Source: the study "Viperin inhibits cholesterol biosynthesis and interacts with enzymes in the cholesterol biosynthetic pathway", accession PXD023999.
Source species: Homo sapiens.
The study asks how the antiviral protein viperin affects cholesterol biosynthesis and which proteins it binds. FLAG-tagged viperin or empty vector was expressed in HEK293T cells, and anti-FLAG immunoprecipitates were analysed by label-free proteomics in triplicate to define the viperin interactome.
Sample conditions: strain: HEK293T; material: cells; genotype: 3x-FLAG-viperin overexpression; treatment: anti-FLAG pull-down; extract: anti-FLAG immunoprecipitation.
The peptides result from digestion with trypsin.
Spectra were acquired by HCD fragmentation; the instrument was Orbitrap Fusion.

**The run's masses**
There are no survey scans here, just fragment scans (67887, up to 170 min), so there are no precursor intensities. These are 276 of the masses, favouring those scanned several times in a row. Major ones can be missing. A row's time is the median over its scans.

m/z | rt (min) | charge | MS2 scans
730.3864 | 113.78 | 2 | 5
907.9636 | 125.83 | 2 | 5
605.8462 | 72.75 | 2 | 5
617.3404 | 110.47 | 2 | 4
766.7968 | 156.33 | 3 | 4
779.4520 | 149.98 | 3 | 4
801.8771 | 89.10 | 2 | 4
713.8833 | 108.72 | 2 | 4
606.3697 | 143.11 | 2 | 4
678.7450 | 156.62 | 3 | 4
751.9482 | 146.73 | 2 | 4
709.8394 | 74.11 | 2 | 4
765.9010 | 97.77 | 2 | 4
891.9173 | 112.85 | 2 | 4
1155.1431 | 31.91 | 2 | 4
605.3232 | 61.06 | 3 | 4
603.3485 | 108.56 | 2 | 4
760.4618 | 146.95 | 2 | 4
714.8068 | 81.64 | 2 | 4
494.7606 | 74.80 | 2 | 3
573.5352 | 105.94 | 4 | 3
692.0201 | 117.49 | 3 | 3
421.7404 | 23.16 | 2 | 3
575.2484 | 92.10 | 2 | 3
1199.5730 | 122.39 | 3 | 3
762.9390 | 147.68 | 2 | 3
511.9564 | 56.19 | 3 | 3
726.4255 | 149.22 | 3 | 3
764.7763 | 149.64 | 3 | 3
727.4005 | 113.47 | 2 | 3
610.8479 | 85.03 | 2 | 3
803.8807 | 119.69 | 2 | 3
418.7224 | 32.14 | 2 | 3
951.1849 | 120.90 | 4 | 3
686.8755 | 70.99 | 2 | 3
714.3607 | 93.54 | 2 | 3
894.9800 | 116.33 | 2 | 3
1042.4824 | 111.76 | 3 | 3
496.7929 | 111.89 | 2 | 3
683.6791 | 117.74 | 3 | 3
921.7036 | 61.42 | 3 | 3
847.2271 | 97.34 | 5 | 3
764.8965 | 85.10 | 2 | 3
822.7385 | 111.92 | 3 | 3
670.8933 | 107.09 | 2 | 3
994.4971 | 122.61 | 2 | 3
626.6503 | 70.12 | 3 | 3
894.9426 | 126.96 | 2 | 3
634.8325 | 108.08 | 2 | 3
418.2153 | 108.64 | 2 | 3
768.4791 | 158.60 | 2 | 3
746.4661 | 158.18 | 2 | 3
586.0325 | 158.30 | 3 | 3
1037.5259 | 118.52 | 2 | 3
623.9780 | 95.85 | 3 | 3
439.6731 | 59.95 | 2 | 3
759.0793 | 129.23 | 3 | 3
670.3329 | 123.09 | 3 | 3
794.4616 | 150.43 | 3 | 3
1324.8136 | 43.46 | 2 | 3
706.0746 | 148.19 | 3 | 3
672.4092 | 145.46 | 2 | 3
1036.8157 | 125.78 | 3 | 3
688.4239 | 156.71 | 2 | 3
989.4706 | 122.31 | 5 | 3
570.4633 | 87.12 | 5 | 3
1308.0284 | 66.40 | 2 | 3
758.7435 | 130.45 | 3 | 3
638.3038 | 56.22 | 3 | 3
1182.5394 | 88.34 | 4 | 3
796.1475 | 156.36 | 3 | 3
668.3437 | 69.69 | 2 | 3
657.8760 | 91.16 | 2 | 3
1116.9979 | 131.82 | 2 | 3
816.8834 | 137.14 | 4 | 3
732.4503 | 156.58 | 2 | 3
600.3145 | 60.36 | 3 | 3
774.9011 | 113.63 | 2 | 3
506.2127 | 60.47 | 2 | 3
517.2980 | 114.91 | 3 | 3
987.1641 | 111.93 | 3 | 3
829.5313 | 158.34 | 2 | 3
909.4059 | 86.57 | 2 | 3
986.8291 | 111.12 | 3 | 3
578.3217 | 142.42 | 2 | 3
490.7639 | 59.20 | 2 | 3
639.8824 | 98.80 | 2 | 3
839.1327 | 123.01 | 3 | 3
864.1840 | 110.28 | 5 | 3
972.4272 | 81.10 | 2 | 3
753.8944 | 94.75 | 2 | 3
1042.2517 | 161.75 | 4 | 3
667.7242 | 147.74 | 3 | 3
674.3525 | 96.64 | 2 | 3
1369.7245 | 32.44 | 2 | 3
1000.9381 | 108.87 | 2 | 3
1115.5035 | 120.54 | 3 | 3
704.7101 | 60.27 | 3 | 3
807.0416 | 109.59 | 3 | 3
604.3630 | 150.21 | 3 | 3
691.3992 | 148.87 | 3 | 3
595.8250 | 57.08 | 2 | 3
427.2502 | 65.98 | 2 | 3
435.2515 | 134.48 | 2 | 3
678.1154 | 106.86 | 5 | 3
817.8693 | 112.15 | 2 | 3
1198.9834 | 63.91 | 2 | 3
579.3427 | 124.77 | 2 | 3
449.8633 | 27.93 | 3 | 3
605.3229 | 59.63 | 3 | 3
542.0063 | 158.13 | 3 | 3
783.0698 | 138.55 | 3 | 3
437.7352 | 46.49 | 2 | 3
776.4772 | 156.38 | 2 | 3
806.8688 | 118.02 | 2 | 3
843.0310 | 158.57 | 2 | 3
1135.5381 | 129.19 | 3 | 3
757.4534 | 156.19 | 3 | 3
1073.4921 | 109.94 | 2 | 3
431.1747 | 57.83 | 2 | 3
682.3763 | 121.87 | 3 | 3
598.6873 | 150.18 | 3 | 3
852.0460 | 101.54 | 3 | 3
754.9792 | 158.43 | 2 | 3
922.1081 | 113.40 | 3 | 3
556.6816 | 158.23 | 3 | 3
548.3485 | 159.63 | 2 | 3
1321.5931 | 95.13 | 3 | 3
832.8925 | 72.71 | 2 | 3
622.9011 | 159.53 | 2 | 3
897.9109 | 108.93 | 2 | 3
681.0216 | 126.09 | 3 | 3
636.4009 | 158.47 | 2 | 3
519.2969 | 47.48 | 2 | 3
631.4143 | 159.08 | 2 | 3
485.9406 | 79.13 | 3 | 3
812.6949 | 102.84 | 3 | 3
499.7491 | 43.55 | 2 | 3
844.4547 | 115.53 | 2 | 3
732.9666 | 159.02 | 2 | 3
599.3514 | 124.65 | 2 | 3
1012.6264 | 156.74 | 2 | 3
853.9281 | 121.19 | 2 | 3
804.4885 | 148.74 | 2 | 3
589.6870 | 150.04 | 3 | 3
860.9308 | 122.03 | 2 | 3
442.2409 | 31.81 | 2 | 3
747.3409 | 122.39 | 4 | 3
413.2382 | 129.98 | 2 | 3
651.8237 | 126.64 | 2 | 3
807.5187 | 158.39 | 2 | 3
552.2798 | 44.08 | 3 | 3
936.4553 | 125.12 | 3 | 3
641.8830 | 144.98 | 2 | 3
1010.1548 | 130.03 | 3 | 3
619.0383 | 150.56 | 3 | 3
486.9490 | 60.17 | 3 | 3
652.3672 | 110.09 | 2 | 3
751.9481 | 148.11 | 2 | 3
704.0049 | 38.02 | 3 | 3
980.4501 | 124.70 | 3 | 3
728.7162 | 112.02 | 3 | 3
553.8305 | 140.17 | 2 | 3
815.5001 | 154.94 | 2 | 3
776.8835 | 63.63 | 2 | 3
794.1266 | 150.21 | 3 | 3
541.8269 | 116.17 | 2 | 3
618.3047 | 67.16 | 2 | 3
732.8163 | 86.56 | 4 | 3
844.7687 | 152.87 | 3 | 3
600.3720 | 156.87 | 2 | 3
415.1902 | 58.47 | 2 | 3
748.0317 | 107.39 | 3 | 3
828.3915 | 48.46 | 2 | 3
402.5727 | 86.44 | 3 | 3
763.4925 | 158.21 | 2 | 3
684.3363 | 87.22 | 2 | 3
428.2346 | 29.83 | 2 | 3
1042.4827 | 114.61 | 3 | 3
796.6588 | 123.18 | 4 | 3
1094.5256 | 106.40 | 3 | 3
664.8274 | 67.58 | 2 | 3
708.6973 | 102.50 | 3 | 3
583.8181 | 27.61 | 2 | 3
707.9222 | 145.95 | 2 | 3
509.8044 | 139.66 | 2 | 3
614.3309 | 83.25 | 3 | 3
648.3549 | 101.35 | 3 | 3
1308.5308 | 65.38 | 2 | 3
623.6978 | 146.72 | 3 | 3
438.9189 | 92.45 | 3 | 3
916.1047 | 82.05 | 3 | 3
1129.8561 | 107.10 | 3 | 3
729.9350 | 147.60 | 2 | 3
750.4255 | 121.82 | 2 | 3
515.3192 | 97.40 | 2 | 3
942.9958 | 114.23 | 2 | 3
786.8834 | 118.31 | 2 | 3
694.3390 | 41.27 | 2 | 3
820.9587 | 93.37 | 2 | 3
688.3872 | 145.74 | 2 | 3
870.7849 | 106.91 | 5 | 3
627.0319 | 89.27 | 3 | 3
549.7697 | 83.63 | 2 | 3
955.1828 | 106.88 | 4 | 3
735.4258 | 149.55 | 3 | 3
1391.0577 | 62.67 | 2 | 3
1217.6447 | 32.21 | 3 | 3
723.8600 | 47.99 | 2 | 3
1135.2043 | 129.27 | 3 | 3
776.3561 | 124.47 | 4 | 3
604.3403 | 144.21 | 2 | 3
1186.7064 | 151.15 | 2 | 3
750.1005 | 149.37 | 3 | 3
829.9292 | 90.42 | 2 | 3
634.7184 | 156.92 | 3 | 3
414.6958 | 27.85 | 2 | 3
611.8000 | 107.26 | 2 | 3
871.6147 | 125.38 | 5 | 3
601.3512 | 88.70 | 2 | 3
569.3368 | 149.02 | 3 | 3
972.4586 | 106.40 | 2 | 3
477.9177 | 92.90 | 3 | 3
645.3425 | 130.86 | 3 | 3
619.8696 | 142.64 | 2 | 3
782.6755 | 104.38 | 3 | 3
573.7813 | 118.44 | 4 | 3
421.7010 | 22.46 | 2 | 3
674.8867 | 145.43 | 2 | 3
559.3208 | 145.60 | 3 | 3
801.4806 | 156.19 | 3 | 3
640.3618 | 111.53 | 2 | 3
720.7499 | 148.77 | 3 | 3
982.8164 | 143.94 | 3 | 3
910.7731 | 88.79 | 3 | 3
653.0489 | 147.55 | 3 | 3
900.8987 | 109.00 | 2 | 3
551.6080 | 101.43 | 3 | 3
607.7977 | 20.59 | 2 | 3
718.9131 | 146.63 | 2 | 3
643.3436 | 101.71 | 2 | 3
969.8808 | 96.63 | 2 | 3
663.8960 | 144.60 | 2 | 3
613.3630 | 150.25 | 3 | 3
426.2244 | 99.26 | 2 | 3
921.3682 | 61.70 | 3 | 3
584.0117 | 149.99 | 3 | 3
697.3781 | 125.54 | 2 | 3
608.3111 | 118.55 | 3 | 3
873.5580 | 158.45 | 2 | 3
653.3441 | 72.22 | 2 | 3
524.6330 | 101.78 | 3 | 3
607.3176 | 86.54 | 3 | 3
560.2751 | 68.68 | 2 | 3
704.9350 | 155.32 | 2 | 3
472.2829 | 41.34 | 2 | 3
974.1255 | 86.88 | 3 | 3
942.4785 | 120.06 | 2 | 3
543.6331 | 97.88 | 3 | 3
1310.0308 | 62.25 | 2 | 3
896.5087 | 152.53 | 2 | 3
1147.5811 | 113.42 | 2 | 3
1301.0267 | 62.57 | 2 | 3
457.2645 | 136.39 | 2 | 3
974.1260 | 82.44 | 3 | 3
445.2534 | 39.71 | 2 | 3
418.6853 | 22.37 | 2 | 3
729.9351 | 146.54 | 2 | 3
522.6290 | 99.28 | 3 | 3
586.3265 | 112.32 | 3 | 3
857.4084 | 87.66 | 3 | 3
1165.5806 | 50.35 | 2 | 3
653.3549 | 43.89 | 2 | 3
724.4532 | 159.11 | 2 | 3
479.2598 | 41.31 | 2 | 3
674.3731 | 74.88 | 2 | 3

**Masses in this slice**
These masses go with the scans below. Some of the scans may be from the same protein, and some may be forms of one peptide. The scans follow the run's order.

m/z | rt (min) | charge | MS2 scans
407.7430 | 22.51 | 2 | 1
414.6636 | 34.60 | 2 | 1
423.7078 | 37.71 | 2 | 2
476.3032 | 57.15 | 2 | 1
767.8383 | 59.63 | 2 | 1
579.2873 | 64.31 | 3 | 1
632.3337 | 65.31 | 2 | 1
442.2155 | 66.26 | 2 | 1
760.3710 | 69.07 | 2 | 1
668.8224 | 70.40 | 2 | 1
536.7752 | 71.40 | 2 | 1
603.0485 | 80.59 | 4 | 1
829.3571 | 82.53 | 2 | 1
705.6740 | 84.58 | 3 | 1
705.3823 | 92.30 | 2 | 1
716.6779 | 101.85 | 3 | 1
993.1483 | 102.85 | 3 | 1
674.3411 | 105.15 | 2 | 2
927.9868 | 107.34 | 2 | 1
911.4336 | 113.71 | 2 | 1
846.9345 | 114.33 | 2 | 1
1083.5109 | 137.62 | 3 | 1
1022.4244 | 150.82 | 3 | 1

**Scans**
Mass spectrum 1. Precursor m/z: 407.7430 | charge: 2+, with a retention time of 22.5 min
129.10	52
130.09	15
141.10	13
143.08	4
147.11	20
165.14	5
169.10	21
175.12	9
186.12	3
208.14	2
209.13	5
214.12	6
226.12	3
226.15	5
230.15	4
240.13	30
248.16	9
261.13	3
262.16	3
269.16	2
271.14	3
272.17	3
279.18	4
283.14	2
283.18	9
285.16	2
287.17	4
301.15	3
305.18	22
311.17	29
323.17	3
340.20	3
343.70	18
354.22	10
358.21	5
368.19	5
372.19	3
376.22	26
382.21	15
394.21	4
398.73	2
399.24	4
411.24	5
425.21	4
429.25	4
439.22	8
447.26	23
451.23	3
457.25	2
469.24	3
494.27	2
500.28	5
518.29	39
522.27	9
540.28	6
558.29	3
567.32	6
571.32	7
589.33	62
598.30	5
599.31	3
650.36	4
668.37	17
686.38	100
Ion assignments: 147.11 is y1, 589.33 is y5, 686.38 is y6, 343.70 is y6^2+, 226.15 is b2, 283.18 is b3, 411.24 is b4, 668.37 is b6, 129.10 is y1-H2O, 130.09 is y1-NH3, 571.32 is y5-H2O, 208.14 is b2-H2O, 209.13 is b2-NH3, 394.21 is b4-NH3, 650.36 is b6-H2O, 398.73 is precursor-H2O^2+, 283.14 is int(PGQ), 540.28 is int(PGQKE)
Proposed peptide: KPGQKEK
Conf.: probable, 95%
Source protein: Hepatoma-derived growth factor-related protein 2 (HDGFL2, Q7Z4V5)

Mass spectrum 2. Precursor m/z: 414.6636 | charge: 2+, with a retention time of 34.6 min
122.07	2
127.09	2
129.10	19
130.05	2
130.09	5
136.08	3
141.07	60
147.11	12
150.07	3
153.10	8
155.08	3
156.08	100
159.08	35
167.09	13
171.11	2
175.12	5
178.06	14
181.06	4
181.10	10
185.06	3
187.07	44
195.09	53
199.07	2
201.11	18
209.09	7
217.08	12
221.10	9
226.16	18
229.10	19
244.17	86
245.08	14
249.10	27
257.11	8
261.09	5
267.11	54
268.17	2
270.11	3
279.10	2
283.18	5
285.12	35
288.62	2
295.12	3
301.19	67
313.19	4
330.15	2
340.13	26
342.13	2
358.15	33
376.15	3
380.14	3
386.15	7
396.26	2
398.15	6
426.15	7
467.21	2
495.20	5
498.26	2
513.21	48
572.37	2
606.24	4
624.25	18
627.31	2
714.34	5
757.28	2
Ion assignments: 156.08 is y1, 285.12 is y2, 513.21 is y4, 257.11 is y4^2+, 757.28 is y6, 187.07 is b2, 267.11 is y2-H2O, 398.15 is y3-H2O, 495.20 is y4-H2O, 624.25 is y5-H2O, 159.08 is a2, 340.13 is int(EPM-H2O), 342.13 is int(DEP), 358.15 is int(EPM)
Proposed peptide: ADEPMEH
Conf.: probable, 95%
Source protein: Proteasome subunit alpha type-1 (PSMA1, P25786)

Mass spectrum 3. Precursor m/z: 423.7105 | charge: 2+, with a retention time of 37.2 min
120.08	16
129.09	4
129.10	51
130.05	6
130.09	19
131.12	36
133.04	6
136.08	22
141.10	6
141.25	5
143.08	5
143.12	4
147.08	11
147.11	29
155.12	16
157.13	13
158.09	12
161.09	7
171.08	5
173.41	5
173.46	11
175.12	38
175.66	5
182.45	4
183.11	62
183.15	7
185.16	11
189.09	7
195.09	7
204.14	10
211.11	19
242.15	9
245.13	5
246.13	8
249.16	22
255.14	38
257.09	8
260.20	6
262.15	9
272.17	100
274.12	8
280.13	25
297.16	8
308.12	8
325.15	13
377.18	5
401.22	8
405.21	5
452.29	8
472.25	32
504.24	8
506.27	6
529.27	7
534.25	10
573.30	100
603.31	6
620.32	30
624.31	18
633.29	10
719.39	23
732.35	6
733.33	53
Ion assignments: 175.12 is y1, 272.17 is y2, 401.22 is y3, 472.25 is y4, 573.30 is y5, 733.33 is y6, 274.12 is b2, 158.09 is y1-NH3, 255.14 is y2-NH3, 246.13 is a2, 133.04 is imm(C(cam))
Proposed peptide: LC(cam)TAEPR
Conf.: secure, 99%
Source protein: Tetratricopeptide repeat protein 12 (TTC12, Q9H892)

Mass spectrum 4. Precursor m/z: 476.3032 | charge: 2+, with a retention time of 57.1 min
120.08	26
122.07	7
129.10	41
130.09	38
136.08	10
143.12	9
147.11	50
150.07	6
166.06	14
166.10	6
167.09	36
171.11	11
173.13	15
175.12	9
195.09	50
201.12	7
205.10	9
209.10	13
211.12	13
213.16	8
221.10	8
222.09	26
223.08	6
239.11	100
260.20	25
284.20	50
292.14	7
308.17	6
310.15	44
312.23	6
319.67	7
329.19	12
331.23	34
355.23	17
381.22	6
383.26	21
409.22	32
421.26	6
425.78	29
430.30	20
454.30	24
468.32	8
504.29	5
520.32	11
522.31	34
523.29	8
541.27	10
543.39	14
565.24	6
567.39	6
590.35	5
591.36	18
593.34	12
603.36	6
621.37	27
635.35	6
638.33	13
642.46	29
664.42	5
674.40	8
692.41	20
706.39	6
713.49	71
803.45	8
Ion assignments: 147.11 is y1, 260.20 is y2, 331.23 is y3, 430.30 is y4, 543.39 is y5, 642.46 is y6, 713.49 is y7, 425.78 is y8^2+, 239.11 is b2, 310.15 is b3, 409.22 is b4, 522.31 is b5, 621.37 is b6, 692.41 is b7, 129.10 is y1-H2O, 130.09 is y1-NH3, 221.10 is b2-H2O, 292.14 is b3-H2O, 504.29 is b5-H2O, 603.36 is b6-H2O, 674.40 is b7-H2O, 211.12 is a2, 381.22 is a4, 664.42 is a7, 143.12 is int(AV-CO), 171.11 is int(AV), 209.10 is int(HA), 213.16 is int(VL), 284.20 is int(AVL), 308.17 is int(HAV), 312.23 is int(VLV), 383.26 is int(AVLV), 421.26 is int(HAVL)
Proposed peptide: THAVLVALK
Conf.: secure, 99%
Source protein: Proteasome subunit alpha type-1 (PSMA1, P25786)

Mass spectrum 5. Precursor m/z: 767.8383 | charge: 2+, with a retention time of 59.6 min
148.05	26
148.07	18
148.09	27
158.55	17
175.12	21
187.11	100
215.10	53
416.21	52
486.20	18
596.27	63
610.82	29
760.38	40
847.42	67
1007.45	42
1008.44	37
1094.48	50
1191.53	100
Ion assignments: 416.21 is y4, 760.38 is y8, 847.42 is y9, 1007.45 is y10, 1094.48 is y11, 1191.53 is y12, 596.27 is y12^2+, 215.10 is b2, 187.11 is a2
Proposed peptide: DVEPSC(cam)SGSSLGPDK
Conf.: secure, 99%
Source protein: Peroxynitrite isomerase THAP4 (THAP4, Q8WY91)

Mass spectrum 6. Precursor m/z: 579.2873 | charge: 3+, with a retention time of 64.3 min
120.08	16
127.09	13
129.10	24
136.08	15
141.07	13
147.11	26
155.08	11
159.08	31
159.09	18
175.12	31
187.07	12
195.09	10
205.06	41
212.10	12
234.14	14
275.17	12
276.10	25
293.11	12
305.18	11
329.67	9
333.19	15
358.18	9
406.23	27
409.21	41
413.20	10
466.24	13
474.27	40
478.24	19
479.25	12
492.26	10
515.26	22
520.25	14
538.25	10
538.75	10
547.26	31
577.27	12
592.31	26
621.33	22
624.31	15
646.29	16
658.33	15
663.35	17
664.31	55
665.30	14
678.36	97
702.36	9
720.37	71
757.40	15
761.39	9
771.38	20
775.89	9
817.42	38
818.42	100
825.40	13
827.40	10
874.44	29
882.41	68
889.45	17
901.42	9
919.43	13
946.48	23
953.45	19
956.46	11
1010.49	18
Ion assignments: 147.11 is y1, 234.14 is y2, 305.18 is y3, 406.23 is y4, 592.31 is y5, 663.35 is y6, 720.37 is y7, 817.42 is y8, 409.21 is y8^2+, 874.44 is y9, 187.07 is b2, 520.25 is b5, 577.27 is b6, 664.31 is b7, 919.43 is b10, 129.10 is y1-H2O, 702.36 is y7-H2O, 646.29 is b7-H2O, 901.42 is b10-H2O, 159.08 is a2, 492.26 is a5, 212.10 is int(GPG), 478.24 is int(PVHGS), 159.09 is imm(W)
Proposed peptide: DAPVHGSPTGPGAWTASK
Conf.: secure, 99%
Source protein: Programmed cell death protein 2-like (PDCD2L, Q9BRP1)

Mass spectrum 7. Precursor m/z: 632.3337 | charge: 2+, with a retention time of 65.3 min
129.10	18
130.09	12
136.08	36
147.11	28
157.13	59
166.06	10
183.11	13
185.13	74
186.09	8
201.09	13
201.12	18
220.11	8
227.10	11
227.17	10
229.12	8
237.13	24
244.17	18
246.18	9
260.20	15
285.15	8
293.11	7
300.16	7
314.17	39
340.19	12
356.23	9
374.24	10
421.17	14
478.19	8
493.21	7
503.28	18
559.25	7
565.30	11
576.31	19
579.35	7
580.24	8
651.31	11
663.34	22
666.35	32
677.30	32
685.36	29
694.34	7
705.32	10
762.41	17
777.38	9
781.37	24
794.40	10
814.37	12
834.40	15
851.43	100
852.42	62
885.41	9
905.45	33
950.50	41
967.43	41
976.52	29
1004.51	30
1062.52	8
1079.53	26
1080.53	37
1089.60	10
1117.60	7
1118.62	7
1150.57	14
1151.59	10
Ion assignments: 147.11 is y1, 246.18 is y2, 374.24 is y3, 503.28 is y4, 666.35 is y5, 794.40 is y6, 851.43 is y7, 950.50 is y8, 1079.53 is y9, 1150.57 is y10, 185.13 is b2, 314.17 is b3, 129.10 is y1-H2O, 130.09 is y1-NH3, 356.23 is y3-H2O, 777.38 is y6-NH3, 834.40 is y7-NH3, 1062.52 is y9-NH3, 157.13 is a2, 186.09 is int(GQ), 201.09 is int(AE), 201.12 is int(EV-CO), 229.12 is int(EV), 285.15 is int(VGQ), 293.11 is int(YE), 300.16 is int(AEV), 421.17 is int(QYE), 478.19 is int(GQYE), 136.08 is imm(Y)
Proposed peptide: LAEVGQYEQVK
Conf.: secure, 99%
Source protein: CCR4-NOT transcription complex subunit 1 (CNOT1, A5YKK6)
Probably mixed in: RTIAQDYGVLK (2+), giving 260.20 is y2, 579.35 is y5, 685.36 is b6, 905.45 is b8, 1004.51 is b9, 1117.60 is b10

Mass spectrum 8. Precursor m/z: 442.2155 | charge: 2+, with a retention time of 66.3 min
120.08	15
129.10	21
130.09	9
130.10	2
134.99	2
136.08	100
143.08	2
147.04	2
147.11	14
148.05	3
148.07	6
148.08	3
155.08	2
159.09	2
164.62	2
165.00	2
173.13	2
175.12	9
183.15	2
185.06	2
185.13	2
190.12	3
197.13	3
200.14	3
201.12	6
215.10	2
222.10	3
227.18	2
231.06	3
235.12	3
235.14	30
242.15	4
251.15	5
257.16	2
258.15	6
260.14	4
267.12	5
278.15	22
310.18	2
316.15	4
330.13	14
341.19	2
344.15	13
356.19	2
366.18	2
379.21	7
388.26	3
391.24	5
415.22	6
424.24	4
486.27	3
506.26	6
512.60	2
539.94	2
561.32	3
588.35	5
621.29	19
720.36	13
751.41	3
Ion assignments: 147.11 is y1, 278.15 is y2, 391.24 is y3, 506.26 is y4, 621.29 is y5, 720.36 is y6, 129.10 is y1-H2O, 130.09 is y1-NH3, 260.14 is y2-H2O, 235.14 is a2, 215.10 is int(VD), 231.06 is int(DD), 330.13 is int(VDD), 344.15 is int(DDI), 136.08 is imm(Y)
Proposed peptide: YVDDIMK
Conf.: secure, 99%
Source protein: ELMO domain-containing protein 2 (ELMOD2, Q8IZ81)

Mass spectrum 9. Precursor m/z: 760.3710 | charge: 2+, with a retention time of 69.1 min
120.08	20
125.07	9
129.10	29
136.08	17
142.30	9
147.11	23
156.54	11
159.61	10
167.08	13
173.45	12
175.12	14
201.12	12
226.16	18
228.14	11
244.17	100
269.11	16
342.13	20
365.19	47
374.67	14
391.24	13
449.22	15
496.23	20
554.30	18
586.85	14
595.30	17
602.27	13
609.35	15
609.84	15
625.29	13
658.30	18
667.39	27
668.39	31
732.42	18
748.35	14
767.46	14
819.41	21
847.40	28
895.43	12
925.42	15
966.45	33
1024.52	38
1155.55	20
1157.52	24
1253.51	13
Ion assignments: 147.11 is y1, 244.17 is y2, 391.24 is y3, 554.30 is y4, 925.42 is y7, 1024.52 is y8, 1155.55 is y9, 228.14 is b2, 365.19 is b3, 496.23 is b4, 595.30 is b5, 966.45 is b8, 129.10 is y1-H2O, 226.16 is y2-H2O, 269.11 is int(HM), 120.08 is imm(F), 136.08 is imm(Y)
Proposed peptide: LNHMVQQDYFPK
Conf.: secure, 99%
Source protein: Ran GTPase-activating protein 1 (RANGAP1, P46060)

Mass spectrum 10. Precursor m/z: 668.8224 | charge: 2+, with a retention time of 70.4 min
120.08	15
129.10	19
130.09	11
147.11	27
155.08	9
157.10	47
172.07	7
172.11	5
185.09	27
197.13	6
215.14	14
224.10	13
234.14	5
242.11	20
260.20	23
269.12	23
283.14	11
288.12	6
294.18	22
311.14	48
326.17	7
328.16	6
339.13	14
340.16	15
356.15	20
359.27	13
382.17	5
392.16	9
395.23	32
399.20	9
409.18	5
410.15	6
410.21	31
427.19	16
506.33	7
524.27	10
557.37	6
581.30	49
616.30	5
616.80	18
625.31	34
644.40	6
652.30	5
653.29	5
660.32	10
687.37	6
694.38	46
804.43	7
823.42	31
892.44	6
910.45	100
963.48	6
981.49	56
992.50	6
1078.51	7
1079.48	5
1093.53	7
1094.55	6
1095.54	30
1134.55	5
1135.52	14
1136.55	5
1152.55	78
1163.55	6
Ion assignments: 147.11 is y1, 294.18 is y2, 395.23 is y3, 524.27 is y4, 581.30 is y5, 694.38 is y6, 823.42 is y7, 910.45 is y8, 981.49 is y9, 1095.54 is y10, 1152.55 is y11, 625.31 is y12^2+, 185.09 is b2, 242.11 is b3, 356.15 is b4, 427.19 is b5, 129.10 is y1-H2O, 130.09 is y1-NH3, 892.44 is y8-H2O, 963.48 is y9-H2O, 1078.51 is y10-NH3, 1134.55 is y11-H2O, 1135.52 is y11-NH3, 616.30 is y12-H2O^2+, 616.80 is y12-NH3^2+, 224.10 is b3-H2O, 339.13 is b4-NH3, 409.18 is b5-H2O, 157.10 is a2, 328.16 is a4, 399.20 is a5, 660.32 is precursor-NH3^2+, 155.08 is int(PG), 172.07 is int(GN), 269.12 is int(PGN), 288.12 is int(ASE), 340.16 is int(PGNA), 120.08 is imm(F)
Proposed peptide: SPGNASELGETFK
Conf.: secure, 99%
Source protein: Deubiquitinase DESI2 (DESI2, Q9BSY9)

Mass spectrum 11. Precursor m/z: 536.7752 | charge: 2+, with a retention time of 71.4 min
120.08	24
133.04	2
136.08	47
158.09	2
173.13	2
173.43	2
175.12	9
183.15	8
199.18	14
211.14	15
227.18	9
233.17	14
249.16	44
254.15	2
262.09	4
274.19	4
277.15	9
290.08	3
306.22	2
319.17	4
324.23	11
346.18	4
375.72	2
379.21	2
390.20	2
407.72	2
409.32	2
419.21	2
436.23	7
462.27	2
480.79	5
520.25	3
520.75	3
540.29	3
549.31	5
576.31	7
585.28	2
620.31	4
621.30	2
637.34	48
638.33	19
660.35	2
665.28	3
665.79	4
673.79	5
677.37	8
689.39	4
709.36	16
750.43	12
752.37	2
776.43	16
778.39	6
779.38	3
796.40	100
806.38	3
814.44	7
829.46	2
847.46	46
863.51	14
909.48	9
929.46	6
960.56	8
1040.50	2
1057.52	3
Ion assignments: 175.12 is y1, 379.21 is y3, 436.23 is y4, 638.33 is y6, 709.36 is y7, 796.40 is y8, 909.48 is y9, 277.15 is b2, 158.09 is y1-NH3, 419.21 is y4-NH3, 520.25 is y5-NH3, 620.31 is y6-H2O, 621.30 is y6-NH3, 778.39 is y8-H2O, 346.18 is b3-H2O, 249.16 is a2, 120.08 is imm(F), 136.08 is imm(Y)
Proposed peptide: YLSATTGFGR
Conf.: secure, 99%
Source protein: 3-keto-steroid reductase/17-beta-hydroxysteroid dehydrogenase 7 (HSD17B7, P56937)
Probably mixed in: LPLLPHEVR (2+), giving 211.14 is b2, 274.19 is y2, 324.23 is b3, 540.29 is y4, 637.34 is y5, 750.43 is y6, 863.51 is y7, 960.56 is y8

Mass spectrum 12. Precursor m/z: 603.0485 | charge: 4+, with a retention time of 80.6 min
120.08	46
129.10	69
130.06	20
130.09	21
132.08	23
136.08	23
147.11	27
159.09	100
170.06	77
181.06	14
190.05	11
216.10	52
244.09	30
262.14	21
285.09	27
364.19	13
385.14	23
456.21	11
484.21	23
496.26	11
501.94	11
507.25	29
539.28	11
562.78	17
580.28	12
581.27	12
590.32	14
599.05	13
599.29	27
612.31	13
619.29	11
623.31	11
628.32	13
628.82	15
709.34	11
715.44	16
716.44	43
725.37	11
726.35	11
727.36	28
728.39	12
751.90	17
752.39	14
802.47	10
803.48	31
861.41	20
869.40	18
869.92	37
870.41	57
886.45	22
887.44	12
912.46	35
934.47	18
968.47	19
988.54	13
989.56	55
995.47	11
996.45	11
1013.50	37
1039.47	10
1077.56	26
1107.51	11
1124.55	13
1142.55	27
Ion assignments: 147.11 is y1, 262.14 is y2, 590.32 is y5, 727.36 is y6, 364.19 is y6^2+, 912.46 is y8, 1013.50 is y9, 507.25 is y9^2+, 1142.55 is y10, 628.32 is y11^2+, 869.92 is y16^2+, 580.28 is y16^3+, 129.10 is y1-H2O, 130.09 is y1-NH3, 562.78 is y10-H2O^2+, 726.35 is y13-H2O^2+, 861.41 is y16-NH3^2+, 385.14 is int(PGDD), 484.21 is int(PGDDV), 159.09 is imm(W), 870.41 is y16^2+ iso1
Proposed peptide: WDQLKPGDDVIETGQHNTLDK
Conf.: probable, 90%
Source protein: Cytoplasmic dynein 2 heavy chain 1 (DYNC2H1, Q8NCM8)

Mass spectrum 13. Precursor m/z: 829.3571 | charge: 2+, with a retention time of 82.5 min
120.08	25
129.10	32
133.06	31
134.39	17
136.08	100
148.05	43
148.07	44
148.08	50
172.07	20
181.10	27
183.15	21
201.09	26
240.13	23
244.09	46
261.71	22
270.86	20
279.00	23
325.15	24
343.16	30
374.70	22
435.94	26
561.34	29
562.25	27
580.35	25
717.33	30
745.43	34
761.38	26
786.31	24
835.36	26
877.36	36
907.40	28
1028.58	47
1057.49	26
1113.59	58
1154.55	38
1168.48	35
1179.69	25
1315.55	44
Ion assignments: 717.33 is y6, 877.36 is y7, 1168.48 is y9, 1315.55 is y10, 244.09 is b2, 343.16 is b3, 325.15 is b3-H2O, 120.08 is imm(F), 136.08 is imm(Y)
Proposed peptide: NEVFYQC(cam)PDQMAR
Conf.: probable, 90%
Source protein: F-box only protein 3 (FBXO3, Q9UK99)

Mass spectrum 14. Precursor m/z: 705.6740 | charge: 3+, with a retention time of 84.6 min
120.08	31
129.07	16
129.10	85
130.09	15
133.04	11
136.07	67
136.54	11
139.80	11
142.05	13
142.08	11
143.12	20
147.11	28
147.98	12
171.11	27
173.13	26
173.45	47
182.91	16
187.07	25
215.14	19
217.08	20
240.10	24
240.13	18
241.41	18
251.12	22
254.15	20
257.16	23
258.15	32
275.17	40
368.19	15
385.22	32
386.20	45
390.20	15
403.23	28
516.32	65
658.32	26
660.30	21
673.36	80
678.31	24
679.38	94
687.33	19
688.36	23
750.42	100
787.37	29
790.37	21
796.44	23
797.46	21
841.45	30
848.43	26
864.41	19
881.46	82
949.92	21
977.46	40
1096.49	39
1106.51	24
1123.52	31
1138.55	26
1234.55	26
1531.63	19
Ion assignments: 147.11 is y1, 275.17 is y2, 403.23 is y3, 516.32 is y4, 679.38 is y5, 750.42 is y6, 881.46 is y7, 1138.55 is y9, 171.11 is b2, 848.43 is b7, 977.46 is b8, 1106.51 is b9, 1234.55 is b10, 129.10 is y1-H2O, 130.09 is y1-NH3, 257.16 is y2-H2O, 258.15 is y2-NH3, 385.22 is y3-H2O, 386.20 is y3-NH3, 864.41 is y7-NH3, 143.12 is a2, 187.07 is int(GE), 136.07 is imm(Y)
Proposed peptide: LGEEQKYEEQMAYLQQK
Conf.: secure, 99%
Source protein: Transcription factor E2F7 (E2F7, Q96AV8)

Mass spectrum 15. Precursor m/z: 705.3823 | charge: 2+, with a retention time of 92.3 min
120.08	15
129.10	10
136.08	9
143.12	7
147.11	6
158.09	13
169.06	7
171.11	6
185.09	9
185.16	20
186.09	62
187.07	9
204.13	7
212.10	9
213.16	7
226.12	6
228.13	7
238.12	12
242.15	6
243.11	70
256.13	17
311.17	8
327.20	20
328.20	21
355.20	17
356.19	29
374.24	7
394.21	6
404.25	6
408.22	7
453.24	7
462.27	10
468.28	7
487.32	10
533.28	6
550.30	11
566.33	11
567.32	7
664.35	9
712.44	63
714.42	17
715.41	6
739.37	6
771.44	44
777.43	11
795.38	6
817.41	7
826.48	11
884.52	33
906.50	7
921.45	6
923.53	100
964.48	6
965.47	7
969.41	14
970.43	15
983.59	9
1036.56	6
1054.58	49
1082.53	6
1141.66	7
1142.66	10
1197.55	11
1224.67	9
Ion assignments: 147.11 is y1, 374.24 is y3, 487.32 is y4, 712.44 is y6, 826.48 is y7, 923.53 is y8, 462.27 is y8^2+, 1054.58 is y9, 1224.67 is y11, 186.09 is b2, 243.11 is b3, 356.19 is b4, 795.38 is b8, 129.10 is y1-H2O, 906.50 is y8-NH3, 169.06 is b2-NH3, 158.09 is a2, 328.20 is a4, 143.12 is int(GI-CO), 171.11 is int(GI), 212.10 is int(PN), 226.12 is int(PQ), 228.13 is int(LN), 242.15 is int(QL), 550.30 is int(PNPQL), 566.33 is int(PQLNI), 664.35 is int(PNPQLN)
Proposed peptide: NAGIMPNPQLNIK
Conf.: secure, 99%
Source protein: 3-keto-steroid reductase/17-beta-hydroxysteroid dehydrogenase 7 (HSD17B7, P56937)

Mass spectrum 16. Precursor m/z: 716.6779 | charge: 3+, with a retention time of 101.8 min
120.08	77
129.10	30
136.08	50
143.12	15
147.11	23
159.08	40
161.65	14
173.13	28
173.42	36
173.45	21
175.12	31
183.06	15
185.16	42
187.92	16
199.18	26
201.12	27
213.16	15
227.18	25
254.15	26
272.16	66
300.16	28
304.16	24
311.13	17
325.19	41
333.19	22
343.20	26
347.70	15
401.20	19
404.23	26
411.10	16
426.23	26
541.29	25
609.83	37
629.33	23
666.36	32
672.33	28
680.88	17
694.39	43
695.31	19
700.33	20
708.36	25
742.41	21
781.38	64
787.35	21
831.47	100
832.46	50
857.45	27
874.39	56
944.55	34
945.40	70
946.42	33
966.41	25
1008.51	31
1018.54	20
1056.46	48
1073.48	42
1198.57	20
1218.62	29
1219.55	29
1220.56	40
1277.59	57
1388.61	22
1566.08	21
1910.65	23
Ion assignments: 147.11 is y1, 333.19 is y2, 404.23 is y3, 541.29 is y4, 672.33 is y5, 787.35 is y6, 874.39 is y7, 1073.48 is y9, 1220.56 is y10, 1277.59 is y11, 159.08 is b2, 272.16 is b3, 343.20 is b4, 129.10 is y1-H2O, 1056.46 is y9-NH3, 1388.61 is y12-NH3, 254.15 is b3-H2O, 325.19 is b4-H2O, 426.23 is b5-H2O, 300.16 is int(VEA), 401.20 is int(ATVE), 120.08 is imm(F)
Proposed peptide: TGLATVEAQGFQASDMHAWK
Conf.: secure, 99%
Source protein: Cytoplasmic dynein 2 heavy chain 1 (DYNC2H1, Q8NCM8)

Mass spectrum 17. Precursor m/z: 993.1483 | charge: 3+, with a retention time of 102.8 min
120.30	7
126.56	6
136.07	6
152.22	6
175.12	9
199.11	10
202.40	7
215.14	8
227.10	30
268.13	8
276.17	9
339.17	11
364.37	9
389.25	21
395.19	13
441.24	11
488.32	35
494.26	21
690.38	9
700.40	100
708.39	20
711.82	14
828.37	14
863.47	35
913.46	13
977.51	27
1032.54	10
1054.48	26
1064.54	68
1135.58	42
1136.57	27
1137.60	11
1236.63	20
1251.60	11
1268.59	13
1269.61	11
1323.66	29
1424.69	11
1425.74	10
Ion assignments: no assignments
Proposed peptide: not identified

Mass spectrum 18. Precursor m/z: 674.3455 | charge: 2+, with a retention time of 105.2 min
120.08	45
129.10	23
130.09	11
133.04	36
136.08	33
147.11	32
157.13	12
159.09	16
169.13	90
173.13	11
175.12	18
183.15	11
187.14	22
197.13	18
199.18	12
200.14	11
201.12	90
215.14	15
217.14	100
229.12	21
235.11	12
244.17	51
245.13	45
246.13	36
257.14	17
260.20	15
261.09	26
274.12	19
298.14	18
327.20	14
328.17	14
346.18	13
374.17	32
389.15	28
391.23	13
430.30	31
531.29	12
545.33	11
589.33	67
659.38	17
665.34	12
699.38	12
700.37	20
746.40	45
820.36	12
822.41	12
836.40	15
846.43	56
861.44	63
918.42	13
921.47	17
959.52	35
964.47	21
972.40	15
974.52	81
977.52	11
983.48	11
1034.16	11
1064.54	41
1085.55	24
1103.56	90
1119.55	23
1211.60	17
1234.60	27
Ion assignments: 147.11 is y1, 260.20 is y2, 430.30 is y4, 545.33 is y5, 659.38 is y6, 746.40 is y7, 861.44 is y8, 974.52 is y9, 1103.56 is y10, 1234.60 is y11, 245.13 is b2, 374.17 is b3, 129.10 is y1-H2O, 130.09 is y1-NH3, 1085.55 is y10-H2O, 217.14 is a2, 346.18 is a3, 665.34 is precursor-H2O^2+
Proposed peptide: IMELDSNDGLLK
Conf.: secure, 99%
Source protein: Cytoplasmic dynein 2 heavy chain 1 (DYNC2H1, Q8NCM8)

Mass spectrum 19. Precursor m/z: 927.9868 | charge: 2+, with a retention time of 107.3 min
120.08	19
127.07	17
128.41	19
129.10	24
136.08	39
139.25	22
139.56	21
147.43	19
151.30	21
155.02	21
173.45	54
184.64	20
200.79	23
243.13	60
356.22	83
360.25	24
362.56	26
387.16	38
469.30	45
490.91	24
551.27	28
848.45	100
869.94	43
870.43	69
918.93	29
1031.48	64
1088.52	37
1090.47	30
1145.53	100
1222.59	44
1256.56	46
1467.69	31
Ion assignments: 1031.48 is y9, 1145.53 is y11, 243.13 is b2, 356.22 is b3, 469.30 is b4, 129.10 is y1-H2O, 1256.56 is y12-NH3
Proposed peptide: ELLILQGGPPQSC(cam)TDVK
Conf.: probable, 90%
Source protein: Transport and Golgi organization protein 6 homolog (TANGO6, Q9C0B7)

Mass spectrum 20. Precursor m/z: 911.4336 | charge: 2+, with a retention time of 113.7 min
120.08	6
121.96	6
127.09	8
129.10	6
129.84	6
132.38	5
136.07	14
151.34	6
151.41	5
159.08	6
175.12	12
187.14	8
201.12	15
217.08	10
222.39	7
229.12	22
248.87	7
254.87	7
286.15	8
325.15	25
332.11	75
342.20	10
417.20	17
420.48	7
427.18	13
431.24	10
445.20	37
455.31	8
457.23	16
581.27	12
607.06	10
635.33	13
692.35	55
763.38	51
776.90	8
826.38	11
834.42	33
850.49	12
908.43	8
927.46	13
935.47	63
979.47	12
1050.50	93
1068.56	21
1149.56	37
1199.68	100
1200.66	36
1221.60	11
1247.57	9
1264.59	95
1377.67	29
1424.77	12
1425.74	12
Ion assignments: 175.12 is y1, 431.24 is y3, 635.33 is y5, 692.35 is y6, 763.38 is y7, 834.42 is y8, 935.47 is y9, 1050.50 is y10, 1149.56 is y11, 1264.59 is y12, 1377.67 is y13, 217.08 is b2, 332.11 is b3, 445.20 is b4, 286.15 is y2-NH3, 1247.57 is y12-NH3, 427.18 is b4-H2O, 417.20 is a4, 201.12 is int(DL-CO), 229.12 is int(DL), 342.20 is int(DLL), 457.23 is int(DLLD), 120.08 is imm(F)
Proposed peptide: SEDLLDVDTAAGGFQQR
Conf.: secure, 99%
Source protein: F-box only protein 3 (FBXO3, Q9UK99)

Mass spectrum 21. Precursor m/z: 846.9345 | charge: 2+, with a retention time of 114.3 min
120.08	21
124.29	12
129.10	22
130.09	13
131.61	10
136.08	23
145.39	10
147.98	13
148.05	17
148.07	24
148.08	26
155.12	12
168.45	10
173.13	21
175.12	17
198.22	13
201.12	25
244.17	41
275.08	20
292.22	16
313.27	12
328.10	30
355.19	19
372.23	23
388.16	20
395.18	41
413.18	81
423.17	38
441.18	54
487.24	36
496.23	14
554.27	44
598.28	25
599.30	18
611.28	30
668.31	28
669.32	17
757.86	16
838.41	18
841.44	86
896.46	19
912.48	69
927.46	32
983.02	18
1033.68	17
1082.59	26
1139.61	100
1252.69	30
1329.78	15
Ion assignments: 244.17 is y2, 372.23 is y3, 841.44 is y7, 912.48 is y8, 1082.59 is y10, 1139.61 is y11, 1252.69 is y12, 328.10 is b3, 441.18 is b4, 554.27 is b5, 611.28 is b6, 668.31 is b7, 129.10 is y1-H2O, 130.09 is y1-NH3, 355.19 is y3-NH3, 423.17 is b4-H2O, 413.18 is a4, 838.41 is precursor-NH3^2+, 173.13 is int(SI-CO), 201.12 is int(SI), 598.28 is int(PEKDQ)
Proposed peptide: C(pyrocam)PSILGGLAPEKDQPK
Conf.: favoured, 70%
Close rivals: anything else, outside chance, 30%
Source protein: CCR4-NOT transcription complex subunit 1 (CNOT1, A5YKK6), if the peptide is right

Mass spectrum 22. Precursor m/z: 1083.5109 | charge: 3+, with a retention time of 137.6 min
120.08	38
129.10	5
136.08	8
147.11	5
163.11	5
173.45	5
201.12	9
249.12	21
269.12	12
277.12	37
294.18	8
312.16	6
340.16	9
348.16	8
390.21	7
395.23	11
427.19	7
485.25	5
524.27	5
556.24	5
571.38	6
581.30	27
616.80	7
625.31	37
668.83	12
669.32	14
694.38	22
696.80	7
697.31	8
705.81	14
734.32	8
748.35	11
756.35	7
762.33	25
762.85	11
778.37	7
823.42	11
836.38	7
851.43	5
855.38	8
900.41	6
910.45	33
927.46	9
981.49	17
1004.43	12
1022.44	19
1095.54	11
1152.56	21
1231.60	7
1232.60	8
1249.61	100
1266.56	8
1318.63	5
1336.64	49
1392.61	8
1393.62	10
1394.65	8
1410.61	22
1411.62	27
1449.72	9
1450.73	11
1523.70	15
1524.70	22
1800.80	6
Relative to scan 10, the neutral mass is about 1911.88 Da heavier. The peaks in common include that scan's y5, y6, y7, y8, y9, y10, y11 and y12^2+.
Ion assignments: 147.11 is y1, 294.18 is y2, 395.23 is y3, 524.27 is y4, 581.30 is y5, 694.38 is y6, 823.42 is y7, 910.45 is y8, 981.49 is y9, 1095.54 is y10, 1152.56 is y11, 1249.61 is y12, 625.31 is y12^2+, 1336.64 is y13, 668.83 is y13^2+, 1449.72 is y14, 277.12 is b2, 348.16 is b3, 762.33 is b7, 1022.44 is b9, 1266.56 is b11, 1410.61 is b13, 705.81 is b13^2+, 1523.70 is b14, 900.41 is b16^2+, 129.10 is y1-H2O, 1231.60 is y12-H2O, 616.80 is y12-NH3^2+, 1318.63 is y13-H2O, 1004.43 is b9-H2O, 1392.61 is b13-H2O, 696.80 is b13-H2O^2+, 249.12 is a2, 201.12 is int(IS), 269.12 is int(PGN), 340.16 is int(PGNA), 390.21 is int(IFE), 556.24 is int(PGNASE), 120.08 is imm(F), 136.08 is imm(Y), 669.32 is y13^2+ iso1, 697.31 is b13-H2O^2+ iso1, 1232.60 is y12-H2O iso1, 1393.62 is b13-H2O iso1, 1411.62 is b13 iso1, 1450.73 is y14 iso1, 1524.70 is b14 iso1
Proposed peptide: EFAYGGHPYPFSGIFEISPGNASELGETFK
Conf.: secure, 99%
Source protein: Deubiquitinase DESI2 (DESI2, Q9BSY9)

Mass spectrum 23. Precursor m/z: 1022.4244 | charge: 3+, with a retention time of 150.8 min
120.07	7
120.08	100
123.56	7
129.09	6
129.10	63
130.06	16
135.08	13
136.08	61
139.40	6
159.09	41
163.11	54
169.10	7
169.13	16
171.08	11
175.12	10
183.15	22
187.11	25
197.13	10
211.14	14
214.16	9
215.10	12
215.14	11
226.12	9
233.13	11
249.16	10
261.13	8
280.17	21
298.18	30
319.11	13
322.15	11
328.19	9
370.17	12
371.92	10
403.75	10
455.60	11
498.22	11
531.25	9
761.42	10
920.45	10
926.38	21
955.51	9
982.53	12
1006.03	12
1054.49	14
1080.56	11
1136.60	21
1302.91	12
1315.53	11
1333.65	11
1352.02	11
Ion assignments: no assignments
Proposed peptide: not identified

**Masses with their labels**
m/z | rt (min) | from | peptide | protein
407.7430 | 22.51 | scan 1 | KPGQKEK | HDGFL2
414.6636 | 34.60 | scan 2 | ADEPMEH | PSMA1
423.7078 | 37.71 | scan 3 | LC(cam)TAEPR | TTC12
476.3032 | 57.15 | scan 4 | THAVLVALK | PSMA1
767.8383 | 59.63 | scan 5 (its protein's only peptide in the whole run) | DVEPSC(cam)SGSSLGPDK | THAP4 (rests on one peptide)
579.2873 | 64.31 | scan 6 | DAPVHGSPTGPGAWTASK | PDCD2L
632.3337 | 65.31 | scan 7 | LAEVGQYEQVK | CNOT1
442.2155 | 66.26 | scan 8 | YVDDIMK | ELMOD2
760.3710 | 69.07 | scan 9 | LNHMVQQDYFPK | RANGAP1
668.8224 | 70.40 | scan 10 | SPGNASELGETFK | DESI2
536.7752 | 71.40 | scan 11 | YLSATTGFGR | HSD17B7
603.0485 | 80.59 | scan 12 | WDQLKPGDDVIETGQHNTLDK | DYNC2H1
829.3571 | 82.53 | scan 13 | NEVFYQC(cam)PDQMAR | FBXO3
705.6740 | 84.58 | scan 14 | LGEEQKYEEQMAYLQQK | E2F7
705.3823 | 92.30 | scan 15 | NAGIMPNPQLNIK | HSD17B7
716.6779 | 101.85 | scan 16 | TGLATVEAQGFQASDMHAWK | DYNC2H1
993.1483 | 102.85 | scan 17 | unknown | -
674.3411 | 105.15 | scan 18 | IMELDSNDGLLK | DYNC2H1
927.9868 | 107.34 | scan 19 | ELLILQGGPPQSC(cam)TDVK | TANGO6
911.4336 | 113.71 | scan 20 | SEDLLDVDTAAGGFQQR | FBXO3
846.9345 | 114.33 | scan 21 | C(pyrocam)PSILGGLAPEKDQPK (uncertain) | CNOT1, if the peptide is right
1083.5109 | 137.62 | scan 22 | EFAYGGHPYPFSGIFEISPGNASELGETFK | DESI2
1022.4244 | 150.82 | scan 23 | unknown | -

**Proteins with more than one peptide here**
- Scans 2 and 4: 2 peptides of Proteasome subunit alpha type-1 (PSMA1, P25786). These scans cover residues 42-50 and 257-263 of its 263 residues.
- Scans 10 and 22: 2 peptides of Deubiquitinase DESI2 (DESI2, Q9BSY9). These scans cover residues 39-68 of its 194 residues.
- Scans 11 and 15: 2 peptides of 3-keto-steroid reductase/17-beta-hydroxysteroid dehydrogenase 7 (HSD17B7, P56937). These scans cover residues 90-102 and 285-294 of its 341 residues.
- Scans 12, 16 and 18: 3 peptides of Cytoplasmic dynein 2 heavy chain 1 (DYNC2H1, Q8NCM8). These scans cover residues 561-572, 727-746 and 1058-1078 of its 4307 residues.
- Scans 13 and 20: 2 peptides of F-box only protein 3 (FBXO3, Q9UK99). These scans cover residues 171-187 and 219-231 of its 471 residues.